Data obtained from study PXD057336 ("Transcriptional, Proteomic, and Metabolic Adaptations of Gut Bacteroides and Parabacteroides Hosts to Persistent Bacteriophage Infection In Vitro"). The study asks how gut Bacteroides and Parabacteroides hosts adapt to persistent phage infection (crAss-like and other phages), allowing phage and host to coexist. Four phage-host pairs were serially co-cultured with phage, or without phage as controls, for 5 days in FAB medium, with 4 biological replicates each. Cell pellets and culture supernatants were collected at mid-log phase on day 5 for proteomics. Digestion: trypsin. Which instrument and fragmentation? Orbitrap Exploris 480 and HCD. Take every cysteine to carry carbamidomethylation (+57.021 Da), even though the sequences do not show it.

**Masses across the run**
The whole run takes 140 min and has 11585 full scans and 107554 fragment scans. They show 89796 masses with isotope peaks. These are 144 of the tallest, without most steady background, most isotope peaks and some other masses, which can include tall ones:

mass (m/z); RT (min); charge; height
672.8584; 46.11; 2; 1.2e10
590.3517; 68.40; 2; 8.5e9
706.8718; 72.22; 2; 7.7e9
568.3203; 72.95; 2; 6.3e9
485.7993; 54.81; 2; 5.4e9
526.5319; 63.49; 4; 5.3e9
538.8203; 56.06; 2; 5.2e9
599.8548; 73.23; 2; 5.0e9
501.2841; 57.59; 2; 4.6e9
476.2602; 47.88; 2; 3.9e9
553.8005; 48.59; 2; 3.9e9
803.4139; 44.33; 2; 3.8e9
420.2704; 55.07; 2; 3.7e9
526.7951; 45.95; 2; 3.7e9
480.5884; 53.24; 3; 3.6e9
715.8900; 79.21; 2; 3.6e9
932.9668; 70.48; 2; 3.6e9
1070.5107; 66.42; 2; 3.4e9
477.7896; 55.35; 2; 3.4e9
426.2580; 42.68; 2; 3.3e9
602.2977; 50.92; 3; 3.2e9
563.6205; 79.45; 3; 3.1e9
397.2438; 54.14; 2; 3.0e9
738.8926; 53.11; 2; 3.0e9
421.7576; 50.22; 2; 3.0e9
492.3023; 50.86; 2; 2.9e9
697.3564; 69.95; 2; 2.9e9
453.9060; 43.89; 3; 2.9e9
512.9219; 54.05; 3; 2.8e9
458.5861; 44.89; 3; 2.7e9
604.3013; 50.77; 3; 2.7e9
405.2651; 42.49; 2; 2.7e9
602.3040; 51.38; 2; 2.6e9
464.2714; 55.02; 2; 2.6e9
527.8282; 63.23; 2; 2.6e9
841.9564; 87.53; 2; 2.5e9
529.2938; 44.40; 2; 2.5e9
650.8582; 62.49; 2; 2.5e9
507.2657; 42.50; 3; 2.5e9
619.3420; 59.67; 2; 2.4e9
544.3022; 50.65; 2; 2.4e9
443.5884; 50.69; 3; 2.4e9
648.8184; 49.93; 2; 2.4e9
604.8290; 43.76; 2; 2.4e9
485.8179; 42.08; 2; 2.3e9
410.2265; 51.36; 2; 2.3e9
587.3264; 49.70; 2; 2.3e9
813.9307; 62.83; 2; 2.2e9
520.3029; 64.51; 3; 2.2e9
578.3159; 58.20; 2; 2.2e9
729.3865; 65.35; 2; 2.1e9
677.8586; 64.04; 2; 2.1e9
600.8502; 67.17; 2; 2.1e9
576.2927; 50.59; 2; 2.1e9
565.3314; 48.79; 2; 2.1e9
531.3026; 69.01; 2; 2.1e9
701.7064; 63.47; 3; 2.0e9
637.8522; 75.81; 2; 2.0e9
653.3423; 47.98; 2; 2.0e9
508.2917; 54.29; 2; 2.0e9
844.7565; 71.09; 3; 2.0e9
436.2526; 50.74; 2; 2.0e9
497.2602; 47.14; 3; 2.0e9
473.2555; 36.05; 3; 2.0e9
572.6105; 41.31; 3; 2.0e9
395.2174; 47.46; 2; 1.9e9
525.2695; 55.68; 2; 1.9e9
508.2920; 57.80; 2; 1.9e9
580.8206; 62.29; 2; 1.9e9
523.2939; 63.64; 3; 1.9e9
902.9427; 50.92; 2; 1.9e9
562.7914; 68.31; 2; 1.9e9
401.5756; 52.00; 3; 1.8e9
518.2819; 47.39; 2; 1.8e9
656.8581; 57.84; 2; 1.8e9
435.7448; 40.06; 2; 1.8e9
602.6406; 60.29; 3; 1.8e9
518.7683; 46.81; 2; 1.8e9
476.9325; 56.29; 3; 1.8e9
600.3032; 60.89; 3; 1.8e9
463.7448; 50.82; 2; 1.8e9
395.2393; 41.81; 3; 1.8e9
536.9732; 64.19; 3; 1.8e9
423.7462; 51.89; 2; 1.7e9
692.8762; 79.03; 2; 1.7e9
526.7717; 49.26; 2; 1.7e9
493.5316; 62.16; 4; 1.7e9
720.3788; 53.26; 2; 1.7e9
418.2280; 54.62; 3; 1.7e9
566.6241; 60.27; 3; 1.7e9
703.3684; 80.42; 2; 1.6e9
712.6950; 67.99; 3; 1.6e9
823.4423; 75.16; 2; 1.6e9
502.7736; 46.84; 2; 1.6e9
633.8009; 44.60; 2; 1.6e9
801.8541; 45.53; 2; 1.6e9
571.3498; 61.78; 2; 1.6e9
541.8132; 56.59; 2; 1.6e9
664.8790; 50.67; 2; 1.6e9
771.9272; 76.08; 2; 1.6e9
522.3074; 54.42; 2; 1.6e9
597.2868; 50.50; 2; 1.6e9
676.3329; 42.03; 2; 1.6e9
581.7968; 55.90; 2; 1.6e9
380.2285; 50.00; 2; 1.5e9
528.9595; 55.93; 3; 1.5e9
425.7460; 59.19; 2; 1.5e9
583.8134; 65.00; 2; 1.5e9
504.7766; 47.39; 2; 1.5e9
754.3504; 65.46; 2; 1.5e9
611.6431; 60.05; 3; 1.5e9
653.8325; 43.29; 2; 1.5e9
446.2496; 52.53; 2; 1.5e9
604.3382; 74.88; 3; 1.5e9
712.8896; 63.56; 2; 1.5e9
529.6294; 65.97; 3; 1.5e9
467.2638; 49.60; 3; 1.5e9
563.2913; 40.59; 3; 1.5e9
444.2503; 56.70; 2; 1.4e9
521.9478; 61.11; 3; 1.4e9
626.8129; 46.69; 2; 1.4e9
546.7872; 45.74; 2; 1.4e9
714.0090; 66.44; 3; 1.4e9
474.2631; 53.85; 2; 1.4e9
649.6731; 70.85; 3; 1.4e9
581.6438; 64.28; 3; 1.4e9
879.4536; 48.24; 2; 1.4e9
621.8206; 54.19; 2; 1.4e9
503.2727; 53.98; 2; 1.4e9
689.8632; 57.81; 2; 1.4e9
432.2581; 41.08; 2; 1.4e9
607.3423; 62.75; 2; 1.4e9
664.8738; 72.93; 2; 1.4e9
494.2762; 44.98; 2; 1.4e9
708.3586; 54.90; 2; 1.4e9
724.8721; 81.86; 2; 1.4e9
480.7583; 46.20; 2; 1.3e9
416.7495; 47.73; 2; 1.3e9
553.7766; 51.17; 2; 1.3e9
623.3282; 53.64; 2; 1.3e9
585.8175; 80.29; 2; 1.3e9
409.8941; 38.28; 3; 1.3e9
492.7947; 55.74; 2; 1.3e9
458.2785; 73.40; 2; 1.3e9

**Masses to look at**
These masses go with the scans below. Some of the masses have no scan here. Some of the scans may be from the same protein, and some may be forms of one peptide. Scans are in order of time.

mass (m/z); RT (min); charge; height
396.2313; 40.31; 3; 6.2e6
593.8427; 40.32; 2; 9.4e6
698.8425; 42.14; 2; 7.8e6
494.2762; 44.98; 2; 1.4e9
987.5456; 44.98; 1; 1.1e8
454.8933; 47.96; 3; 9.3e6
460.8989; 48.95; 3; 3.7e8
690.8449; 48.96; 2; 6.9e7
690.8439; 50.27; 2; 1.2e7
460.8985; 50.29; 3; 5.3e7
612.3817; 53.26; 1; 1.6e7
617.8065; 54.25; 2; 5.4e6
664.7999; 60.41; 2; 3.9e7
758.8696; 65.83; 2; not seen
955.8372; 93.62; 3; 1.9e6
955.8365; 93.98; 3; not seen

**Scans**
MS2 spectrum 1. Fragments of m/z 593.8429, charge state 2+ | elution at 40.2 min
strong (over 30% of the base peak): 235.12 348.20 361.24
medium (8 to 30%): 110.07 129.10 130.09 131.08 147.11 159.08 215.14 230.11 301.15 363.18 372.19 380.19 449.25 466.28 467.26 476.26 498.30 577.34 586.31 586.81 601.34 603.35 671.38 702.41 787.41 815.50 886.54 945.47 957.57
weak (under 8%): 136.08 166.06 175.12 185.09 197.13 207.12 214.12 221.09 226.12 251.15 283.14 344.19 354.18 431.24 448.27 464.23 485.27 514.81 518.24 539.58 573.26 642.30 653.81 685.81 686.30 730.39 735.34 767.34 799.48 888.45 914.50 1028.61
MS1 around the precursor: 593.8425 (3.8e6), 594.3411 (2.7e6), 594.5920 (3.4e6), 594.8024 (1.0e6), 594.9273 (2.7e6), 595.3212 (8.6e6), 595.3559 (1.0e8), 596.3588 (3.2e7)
Best hit: SAAAALVGAEKAK
Confidence: 99%
Could also be: none in contention
From: DUF1015 domain-containing protein (DWX27_20805, A0A412NXN6, Bacteroides intestinalis)
Explained peaks: [(147.11, "y1"), (603.35, "y6"), (702.41, "y7"), (815.50, "y8"), (886.54, "y9"), (957.57, "y10"), (1028.61, "y11"), (514.81, "y11^2"), (159.08, "b2"), (230.11, "b3"), (301.15, "b4"), (372.19, "b5"), (485.27, "b6"), (129.10, "y1-H2O"), (130.09, "y1-NH3"), (586.31, "y6-NH3"), (283.14, "b4-H2O"), (354.18, "b5-H2O"), (467.26, "b6-H2O"), (131.08, "a2"), (344.19, "a5"), (214.12, "int. AAA")]
Probable co-eluting peptide: EIGTGEGQQIR, 2+, precursor 594.30. Ions: y1 175.12, y5 601.34, y6 730.39, y7 787.41, y8 888.45, y9 945.47

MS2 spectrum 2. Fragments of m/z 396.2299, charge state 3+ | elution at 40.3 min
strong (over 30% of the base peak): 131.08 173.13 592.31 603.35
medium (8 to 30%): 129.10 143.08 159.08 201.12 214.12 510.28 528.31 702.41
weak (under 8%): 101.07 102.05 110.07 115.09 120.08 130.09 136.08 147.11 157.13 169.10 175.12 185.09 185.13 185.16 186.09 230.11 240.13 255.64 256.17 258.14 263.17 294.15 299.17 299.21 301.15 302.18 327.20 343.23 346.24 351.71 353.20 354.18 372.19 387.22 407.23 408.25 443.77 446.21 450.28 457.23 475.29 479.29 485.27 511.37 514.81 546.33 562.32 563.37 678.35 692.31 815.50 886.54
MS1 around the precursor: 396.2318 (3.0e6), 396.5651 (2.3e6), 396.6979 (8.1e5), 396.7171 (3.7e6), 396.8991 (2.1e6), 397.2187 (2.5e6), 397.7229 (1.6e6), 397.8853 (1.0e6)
Same neutral mass as scan 1, at another charge and at about the same time. Recurring here: that scan's b5, b6, y1, y6, y7, y8, y9 and y11^2.
Best hit: SAAAALVGAEKAK
Confidence: 99%
Could also be: none in contention
From: DUF1015 domain-containing protein (DWX27_20805, A0A412NXN6, Bacteroides intestinalis)
Explained peaks: [(147.11, "y1"), (346.24, "y3"), (475.29, "y4"), (546.33, "y5"), (603.35, "y6"), (302.18, "y6^2"), (702.41, "y7"), (351.71, "y7^2"), (815.50, "y8"), (408.25, "y8^2"), (886.54, "y9"), (443.77, "y9^2"), (479.29, "y10^2"), (514.81, "y11^2"), (159.08, "b2"), (230.11, "b3"), (301.15, "b4"), (372.19, "b5"), (485.27, "b6"), (129.10, "y1-H2O"), (130.09, "y1-NH3"), (201.12, "y2-NH3"), (528.31, "y5-H2O"), (354.18, "b5-H2O"), (131.08, "a2"), (115.09, "int. AA-CO"), (143.08, "int. AA"), (157.13, "int. AL-CO"), (185.13, "int. AL"), (214.12, "int. AAA"), (240.13, "int. EK-H2O"), (256.17, "int. AAL"), (258.14, "int. EK"), (327.20, "int. AAAL"), (102.05, "imm. E")]

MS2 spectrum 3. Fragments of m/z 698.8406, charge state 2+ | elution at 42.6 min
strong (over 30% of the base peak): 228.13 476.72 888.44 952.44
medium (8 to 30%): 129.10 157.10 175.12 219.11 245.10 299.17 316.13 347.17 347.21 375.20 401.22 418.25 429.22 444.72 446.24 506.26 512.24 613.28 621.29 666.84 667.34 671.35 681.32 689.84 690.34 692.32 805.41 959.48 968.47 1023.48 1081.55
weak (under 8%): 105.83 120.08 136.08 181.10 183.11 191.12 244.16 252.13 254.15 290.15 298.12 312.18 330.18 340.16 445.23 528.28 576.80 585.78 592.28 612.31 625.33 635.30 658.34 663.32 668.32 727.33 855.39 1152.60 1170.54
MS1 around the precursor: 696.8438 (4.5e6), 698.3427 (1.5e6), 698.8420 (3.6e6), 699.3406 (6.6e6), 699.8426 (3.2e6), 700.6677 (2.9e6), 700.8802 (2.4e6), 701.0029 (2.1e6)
Best hit: M[Oxidation]PALYIADGHHR
Confidence: 99%
Could also be: none in contention
From: DUF1015 domain-containing protein (DWX27_20805, A0A412NXN6, Bacteroides intestinalis)
Explained peaks: [(175.12, "y1"), (312.18, "y2"), (506.26, "y4"), (621.29, "y5"), (692.32, "y6"), (805.41, "y7"), (968.47, "y8"), (1081.55, "y9"), (1152.60, "y10"), (576.80, "y10^2"), (625.33, "y11^2"), (245.10, "b2"), (316.13, "b3"), (429.22, "b4"), (592.28, "b5"), (181.10, "b2-CH4SO"), (252.13, "b3-CH4SO"), (298.12, "b3-H2O"), (528.28, "b5-CH4SO"), (401.22, "a4"), (666.84, "p-CH4SO^2"), (689.84, "p-H2O^2"), (136.08, "imm. Y"), (667.34, "p-CH4SO^2 13C"), (690.34, "p-H2O^2 13C")]
Probable co-eluting peptide: GVAFAPGANPM[Oxidation]HGR, 2+, precursor 699.34. Ions: b2 157.10, b3 228.13, b4 375.20, b5 446.24, y5 613.28, b8 671.35, y6 727.33, y8 855.39, y9 952.44, y10 1023.48, y11 1170.54

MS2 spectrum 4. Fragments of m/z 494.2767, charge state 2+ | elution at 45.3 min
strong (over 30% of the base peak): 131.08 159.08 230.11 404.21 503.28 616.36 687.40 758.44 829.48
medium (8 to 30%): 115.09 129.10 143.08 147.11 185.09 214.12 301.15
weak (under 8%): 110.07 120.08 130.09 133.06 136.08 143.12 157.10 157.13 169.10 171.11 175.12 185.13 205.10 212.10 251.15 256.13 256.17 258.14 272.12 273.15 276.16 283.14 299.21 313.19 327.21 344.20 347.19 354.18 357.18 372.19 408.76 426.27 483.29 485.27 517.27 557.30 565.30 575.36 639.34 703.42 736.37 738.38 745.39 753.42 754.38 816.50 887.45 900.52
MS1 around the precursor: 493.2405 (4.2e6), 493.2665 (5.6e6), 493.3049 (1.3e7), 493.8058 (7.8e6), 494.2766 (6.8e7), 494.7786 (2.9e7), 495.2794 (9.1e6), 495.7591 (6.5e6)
Against scan 2, the neutral mass is about 199.13 Da lighter. The peaks in common include that scan's b2, b3, b4, b5, b6 and y1. Shifted by that mass: that scan's y4 to 276.16 (y2 here), y5 to 347.19 (y3 here), y6 to 404.21 (y4 here), y7 to 503.28 (y5 here), y8 to 616.36 (y6 here).
Best hit: SAAAALVGAEK
Confidence: 99%
Could also be: none in contention
From: DUF1015 domain-containing protein (DWX27_20805, A0A412NXN6, Bacteroides intestinalis)
Explained peaks: [(147.11, "y1"), (276.16, "y2"), (347.19, "y3"), (404.21, "y4"), (503.28, "y5"), (616.36, "y6"), (687.40, "y7"), (758.44, "y8"), (829.48, "y9"), (900.52, "y10"), (159.08, "b2"), (230.11, "b3"), (301.15, "b4"), (372.19, "b5"), (485.27, "b6"), (129.10, "y1-H2O"), (130.09, "y1-NH3"), (258.14, "y2-H2O"), (212.10, "b3-H2O"), (283.14, "b4-H2O"), (354.18, "b5-H2O"), (131.08, "a2"), (273.15, "a4"), (115.09, "int. AA-CO"), (143.08, "int. AA"), (157.10, "int. VG"), (157.13, "int. AL-CO"), (185.13, "int. AL"), (214.12, "int. AAA"), (256.17, "int. AAL"), (357.18, "int. VGAE")]

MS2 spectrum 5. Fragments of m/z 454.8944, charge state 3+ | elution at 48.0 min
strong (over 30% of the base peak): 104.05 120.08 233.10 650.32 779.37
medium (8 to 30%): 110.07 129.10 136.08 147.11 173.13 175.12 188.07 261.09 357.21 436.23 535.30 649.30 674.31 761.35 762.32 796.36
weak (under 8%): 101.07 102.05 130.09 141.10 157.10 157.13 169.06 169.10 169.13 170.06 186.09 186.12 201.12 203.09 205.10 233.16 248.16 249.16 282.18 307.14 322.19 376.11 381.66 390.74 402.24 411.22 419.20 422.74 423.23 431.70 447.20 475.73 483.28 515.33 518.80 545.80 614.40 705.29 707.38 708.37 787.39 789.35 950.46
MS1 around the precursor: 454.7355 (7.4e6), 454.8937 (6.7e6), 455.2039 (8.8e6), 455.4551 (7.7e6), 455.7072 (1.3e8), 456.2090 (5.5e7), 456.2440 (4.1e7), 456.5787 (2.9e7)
Best hit: unknown

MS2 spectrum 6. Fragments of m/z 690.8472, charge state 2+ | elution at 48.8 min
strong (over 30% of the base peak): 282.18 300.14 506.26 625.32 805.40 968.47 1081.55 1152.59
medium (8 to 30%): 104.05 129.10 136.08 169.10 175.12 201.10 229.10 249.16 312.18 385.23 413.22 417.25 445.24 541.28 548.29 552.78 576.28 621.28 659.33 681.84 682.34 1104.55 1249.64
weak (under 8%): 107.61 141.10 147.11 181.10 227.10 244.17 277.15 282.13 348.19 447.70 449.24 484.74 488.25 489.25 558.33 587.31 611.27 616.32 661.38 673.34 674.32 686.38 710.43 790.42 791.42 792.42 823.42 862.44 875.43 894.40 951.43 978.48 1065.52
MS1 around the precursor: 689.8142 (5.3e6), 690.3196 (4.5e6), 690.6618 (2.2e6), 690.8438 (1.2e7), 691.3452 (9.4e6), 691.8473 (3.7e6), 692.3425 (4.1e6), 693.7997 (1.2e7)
Against scan 3, the neutral mass is about 15.99 Da lighter. Shared peaks include scan 3's y2, y4, y5, y7, y8, y9, y10 and y11^2. Shifted by that mass: scan 3's b3 to 300.14, b4 to 413.22, b5 to 576.28.
Best hit: MPALYIADGHHR
Confidence: 99%
Could also be: none in contention
From: DUF1015 domain-containing protein (DWX27_20805, A0A412NXN6, Bacteroides intestinalis)
Explained peaks: [(175.12, "y1"), (312.18, "y2"), (449.24, "y3"), (506.26, "y4"), (621.28, "y5"), (805.40, "y7"), (968.47, "y8"), (484.74, "y8^2"), (1081.55, "y9"), (541.28, "y9^2"), (1152.59, "y10"), (1249.64, "y11"), (625.32, "y11^2"), (229.10, "b2"), (300.14, "b3"), (413.22, "b4"), (576.28, "b5"), (875.43, "b8"), (616.32, "y11-H2O^2"), (282.13, "b3-H2O"), (201.10, "a2"), (385.23, "a4"), (548.29, "a5"), (681.84, "p-H2O^2"), (682.34, "p-NH3^2"), (141.10, "int. PA-CO"), (169.10, "int. PA"), (249.16, "int. LY-CO"), (277.15, "int. LY"), (282.18, "int. PAL"), (348.19, "int. ALY"), (445.24, "int. PALY"), (104.05, "imm. M"), (136.08, "imm. Y")]
Probable co-eluting peptide: GADRHEIDPDGGYVVSPER, 3+, precursor 690.33. Ions: y4 488.25, y5 587.31, y6 686.38, b8 894.40

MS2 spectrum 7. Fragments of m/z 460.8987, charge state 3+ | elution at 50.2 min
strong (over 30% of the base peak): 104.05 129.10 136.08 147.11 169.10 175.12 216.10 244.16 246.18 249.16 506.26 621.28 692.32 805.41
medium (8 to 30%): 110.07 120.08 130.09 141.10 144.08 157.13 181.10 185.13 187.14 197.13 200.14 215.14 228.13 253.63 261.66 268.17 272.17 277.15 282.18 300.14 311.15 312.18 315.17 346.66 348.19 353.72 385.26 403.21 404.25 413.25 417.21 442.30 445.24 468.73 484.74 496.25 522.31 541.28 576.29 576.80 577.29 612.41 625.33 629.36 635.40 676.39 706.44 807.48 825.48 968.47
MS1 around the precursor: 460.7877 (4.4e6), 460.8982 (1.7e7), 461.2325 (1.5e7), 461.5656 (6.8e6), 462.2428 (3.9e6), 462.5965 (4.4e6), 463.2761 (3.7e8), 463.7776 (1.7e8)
Same neutral mass as scan 6, in a different charge state. Recurring here: that scan's y2, y4, y5, y7, y8, y8^2, y9^2 and y11^2.
Best hit: MPALYIADGHHR
Confidence: 99%
Could also be: none in contention
From: DUF1015 domain-containing protein (DWX27_20805, A0A412NXN6, Bacteroides intestinalis)
Explained peaks: [(175.12, "y1"), (312.18, "y2"), (506.26, "y4"), (253.63, "y4^2"), (621.28, "y5"), (311.15, "y5^2"), (692.32, "y6"), (346.66, "y6^2"), (805.41, "y7"), (403.21, "y7^2"), (968.47, "y8"), (484.74, "y8^2"), (541.28, "y9^2"), (576.80, "y10^2"), (625.33, "y11^2"), (300.14, "b3"), (576.29, "b5"), (141.10, "int. PA-CO"), (157.13, "int. AL-CO"), (169.10, "int. PA"), (185.13, "int. AL"), (249.16, "int. LY-CO"), (277.15, "int. LY"), (282.18, "int. PAL"), (348.19, "int. ALY"), (445.24, "int. PALY"), (629.36, "int. PALYIA"), (104.05, "imm. M"), (110.07, "imm. H"), (136.08, "imm. Y")]

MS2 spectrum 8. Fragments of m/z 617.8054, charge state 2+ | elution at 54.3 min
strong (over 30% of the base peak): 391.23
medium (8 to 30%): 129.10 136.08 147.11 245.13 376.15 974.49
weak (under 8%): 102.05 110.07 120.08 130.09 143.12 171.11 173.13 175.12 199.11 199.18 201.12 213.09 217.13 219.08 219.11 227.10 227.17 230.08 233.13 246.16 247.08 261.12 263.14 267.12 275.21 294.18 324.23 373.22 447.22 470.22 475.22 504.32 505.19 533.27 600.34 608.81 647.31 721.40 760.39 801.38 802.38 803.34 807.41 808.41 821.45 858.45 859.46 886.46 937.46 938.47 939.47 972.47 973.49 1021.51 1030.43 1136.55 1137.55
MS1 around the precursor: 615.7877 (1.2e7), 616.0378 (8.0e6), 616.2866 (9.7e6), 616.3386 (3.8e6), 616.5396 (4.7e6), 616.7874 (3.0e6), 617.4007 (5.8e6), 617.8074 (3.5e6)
Best hit: PYDVLNSAEAR
Confidence: 99%
Could also be: none in contention
From: DUF1015 domain-containing protein (DWX27_20805, A0A412NXN6, Bacteroides intestinalis)
Explained peaks: [(175.12, "y1"), (246.16, "y2"), (533.27, "y5"), (647.31, "y6"), (760.39, "y7"), (859.46, "y8"), (974.49, "y9"), (1137.55, "y10"), (261.12, "b2"), (376.15, "b3"), (475.22, "b4"), (233.13, "a2"), (447.22, "a4"), (102.05, "imm. E"), (136.08, "imm. Y")]

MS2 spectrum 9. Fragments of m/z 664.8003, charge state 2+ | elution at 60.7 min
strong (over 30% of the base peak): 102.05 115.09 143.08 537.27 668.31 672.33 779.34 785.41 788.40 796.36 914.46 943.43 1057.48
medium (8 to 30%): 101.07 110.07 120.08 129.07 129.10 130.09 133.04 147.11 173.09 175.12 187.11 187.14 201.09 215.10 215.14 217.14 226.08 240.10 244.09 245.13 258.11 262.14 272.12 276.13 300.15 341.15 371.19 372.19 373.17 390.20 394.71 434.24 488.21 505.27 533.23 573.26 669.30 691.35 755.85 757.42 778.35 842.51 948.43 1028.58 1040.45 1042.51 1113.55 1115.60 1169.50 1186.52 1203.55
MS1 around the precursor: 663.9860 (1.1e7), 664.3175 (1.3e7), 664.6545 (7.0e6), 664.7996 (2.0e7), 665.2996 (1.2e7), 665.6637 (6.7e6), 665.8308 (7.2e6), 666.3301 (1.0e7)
Best hit: AAENFQMFQDK
Confidence: 99%
Could also be: none in contention
From: DUF1015 domain-containing protein (DWX27_20805, A0A412NXN6, Bacteroides intestinalis)
Explained peaks: [(147.11, "y1"), (262.14, "y2"), (390.20, "y3"), (537.27, "y4"), (668.31, "y5"), (796.36, "y6"), (943.43, "y7"), (1057.48, "y8"), (1186.52, "y9"), (143.08, "b2"), (272.12, "b3"), (533.23, "b5"), (129.10, "y1-H2O"), (130.09, "y1-NH3"), (372.19, "y3-H2O"), (373.17, "y3-NH3"), (778.35, "y6-H2O"), (779.34, "y6-NH3"), (1040.45, "y8-NH3"), (1169.50, "y9-NH3"), (115.09, "a2"), (173.09, "int. AE-CO"), (201.09, "int. AE"), (226.08, "int. EN-H2O"), (244.09, "int. EN"), (276.13, "int. FQ"), (101.07, "imm. Q"), (102.05, "imm. E"), (120.08, "imm. F")]
Probable co-eluting peptide: RTDAEVIEQCPWATTGR, 3+, precursor 663.99. Ions: y1 175.12, y4 434.24, y5 505.27, b5 573.26, b6 672.33, y6 691.35, b7 785.41, y7 788.40, b8 914.46, y8 948.43, b9 1042.51

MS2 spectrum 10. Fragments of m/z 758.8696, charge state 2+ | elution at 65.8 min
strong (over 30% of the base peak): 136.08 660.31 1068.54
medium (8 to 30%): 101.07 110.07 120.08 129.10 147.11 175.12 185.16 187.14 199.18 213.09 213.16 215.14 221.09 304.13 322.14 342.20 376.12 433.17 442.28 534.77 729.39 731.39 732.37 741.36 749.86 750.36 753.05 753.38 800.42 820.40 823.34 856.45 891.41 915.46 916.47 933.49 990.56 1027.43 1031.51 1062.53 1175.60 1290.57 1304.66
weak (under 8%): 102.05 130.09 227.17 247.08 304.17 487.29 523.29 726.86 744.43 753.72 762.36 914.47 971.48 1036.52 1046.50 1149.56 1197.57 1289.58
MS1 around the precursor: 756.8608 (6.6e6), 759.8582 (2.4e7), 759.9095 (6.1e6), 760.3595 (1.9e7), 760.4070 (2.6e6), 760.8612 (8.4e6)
Best hit: QEDIDAITHEFAK
Confidence: 90%
Could also be: none in contention
From: DUF1015 domain-containing protein (DWX27_20805, A0A412NXN6, Bacteroides intestinalis)
Explained peaks: [(147.11, "y1"), (732.37, "y6"), (916.47, "y8"), (1031.51, "y9"), (129.10, "y1-H2O"), (130.09, "y1-NH3"), (101.07, "a1"), (749.86, "p-H2O^2"), (750.36, "p-NH3^2"), (102.05, "imm. E"), (110.07, "imm. H"), (120.08, "imm. F")]
Probable co-eluting peptide: YGTEPDGYINYVK, 2+, precursor 759.86. Ions: b2 221.09, b3 322.14, y4 523.29, y7 856.45, y8 971.48, y9 1068.54, y10 1197.57

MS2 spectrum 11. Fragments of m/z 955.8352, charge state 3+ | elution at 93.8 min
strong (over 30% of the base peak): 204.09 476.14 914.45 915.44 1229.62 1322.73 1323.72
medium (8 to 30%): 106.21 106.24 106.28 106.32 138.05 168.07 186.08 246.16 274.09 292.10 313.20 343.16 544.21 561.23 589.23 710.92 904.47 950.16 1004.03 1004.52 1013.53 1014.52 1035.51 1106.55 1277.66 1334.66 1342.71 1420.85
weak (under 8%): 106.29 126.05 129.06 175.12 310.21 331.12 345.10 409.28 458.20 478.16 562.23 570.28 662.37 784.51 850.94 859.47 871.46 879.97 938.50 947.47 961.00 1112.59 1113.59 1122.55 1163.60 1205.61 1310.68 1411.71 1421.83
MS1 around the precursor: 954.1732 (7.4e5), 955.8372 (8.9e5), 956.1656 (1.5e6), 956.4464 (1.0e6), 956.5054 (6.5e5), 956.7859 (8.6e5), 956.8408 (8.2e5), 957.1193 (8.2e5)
Against scan 8, the neutral mass is about 1630.89 Da heavier. The peaks in common include that scan's y1, y2 and y8.
Best hit: GVRPPQNLVEQVASRPYDVLNSAEAR
Confidence: 60%
Could also be: other 40%
From: DUF1015 domain-containing protein (DWX27_20805, A0A412NXN6, Bacteroides intestinalis), if the peptide is right
Explained peaks: [(175.12, "y1"), (246.16, "y2"), (859.47, "y8"), (313.20, "b3"), (1310.68, "b24^2"), (950.16, "p-NH3^3")]

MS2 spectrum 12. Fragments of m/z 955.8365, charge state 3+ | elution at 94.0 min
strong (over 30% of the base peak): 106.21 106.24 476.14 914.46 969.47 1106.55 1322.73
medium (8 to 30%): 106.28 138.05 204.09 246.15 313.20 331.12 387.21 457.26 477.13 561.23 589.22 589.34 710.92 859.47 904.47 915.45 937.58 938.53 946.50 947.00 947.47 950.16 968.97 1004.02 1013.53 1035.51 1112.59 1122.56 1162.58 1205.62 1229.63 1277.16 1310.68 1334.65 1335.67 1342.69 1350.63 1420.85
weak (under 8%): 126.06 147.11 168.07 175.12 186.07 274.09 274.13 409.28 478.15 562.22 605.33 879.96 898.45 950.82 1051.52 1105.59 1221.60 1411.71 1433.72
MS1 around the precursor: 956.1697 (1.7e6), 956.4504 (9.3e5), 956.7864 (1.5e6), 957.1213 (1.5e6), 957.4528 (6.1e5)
Relative to scan 8, the neutral mass is about 1630.89 Da heavier. Shared peaks include that scan's y1, y2 and y8.
Best hit: GVRPPQNLVEQVASRPYDVLNSAEAR
Confidence: 60%
Could also be: other 40%
From: DUF1015 domain-containing protein (DWX27_20805, A0A412NXN6, Bacteroides intestinalis), if the peptide is right
Explained peaks: [(175.12, "y1"), (246.15, "y2"), (859.47, "y8"), (1277.16, "y23^2"), (313.20, "b3"), (946.50, "b17^2"), (1004.02, "b18^2"), (1310.68, "b24^2"), (950.16, "p-NH3^3"), (947.00, "b17^2 13C")]

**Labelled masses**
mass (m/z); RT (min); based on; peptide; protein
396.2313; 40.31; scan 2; SAAAALVGAEKAK; DUF1015 domain-containing protein (A0A412NXN6)
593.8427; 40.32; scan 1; SAAAALVGAEKAK; DUF1015 domain-containing protein (A0A412NXN6)
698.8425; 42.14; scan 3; M[Oxidation]PALYIADGHHR; DUF1015 domain-containing protein (A0A412NXN6)
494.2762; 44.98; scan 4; SAAAALVGAEK; DUF1015 domain-containing protein (A0A412NXN6)
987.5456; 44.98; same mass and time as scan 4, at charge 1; SAAAALVGAEK; DUF1015 domain-containing protein (A0A412NXN6)
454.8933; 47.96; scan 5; unknown; -
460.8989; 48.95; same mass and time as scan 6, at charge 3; MPALYIADGHHR; DUF1015 domain-containing protein (A0A412NXN6)
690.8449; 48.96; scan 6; MPALYIADGHHR; DUF1015 domain-containing protein (A0A412NXN6)
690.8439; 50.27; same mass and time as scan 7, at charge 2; MPALYIADGHHR; DUF1015 domain-containing protein (A0A412NXN6)
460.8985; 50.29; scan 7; MPALYIADGHHR; DUF1015 domain-containing protein (A0A412NXN6)
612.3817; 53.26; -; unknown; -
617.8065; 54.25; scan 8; PYDVLNSAEAR; DUF1015 domain-containing protein (A0A412NXN6)
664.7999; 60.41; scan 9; AAENFQMFQDK; DUF1015 domain-containing protein (A0A412NXN6)
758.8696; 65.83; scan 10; QEDIDAITHEFAK; DUF1015 domain-containing protein (A0A412NXN6)
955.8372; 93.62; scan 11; GVRPPQNLVEQVASRPYDVLNSAEAR (uncertain); DUF1015 domain-containing protein (A0A412NXN6), if the peptide is right
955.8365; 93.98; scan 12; GVRPPQNLVEQVASRPYDVLNSAEAR (uncertain); DUF1015 domain-containing protein (A0A412NXN6), if the peptide is right

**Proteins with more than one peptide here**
- Scans 1, 2, 3, 4, 6, 7, 8, 9 and 10: 6 peptides of DUF1015 domain-containing protein (DWX27_20805, A0A412NXN6, Bacteroides intestinalis). These scans cover residues 24-34, 69-79 and 190-227 of its 415 residues. Scans 11 and 12 may belong here too.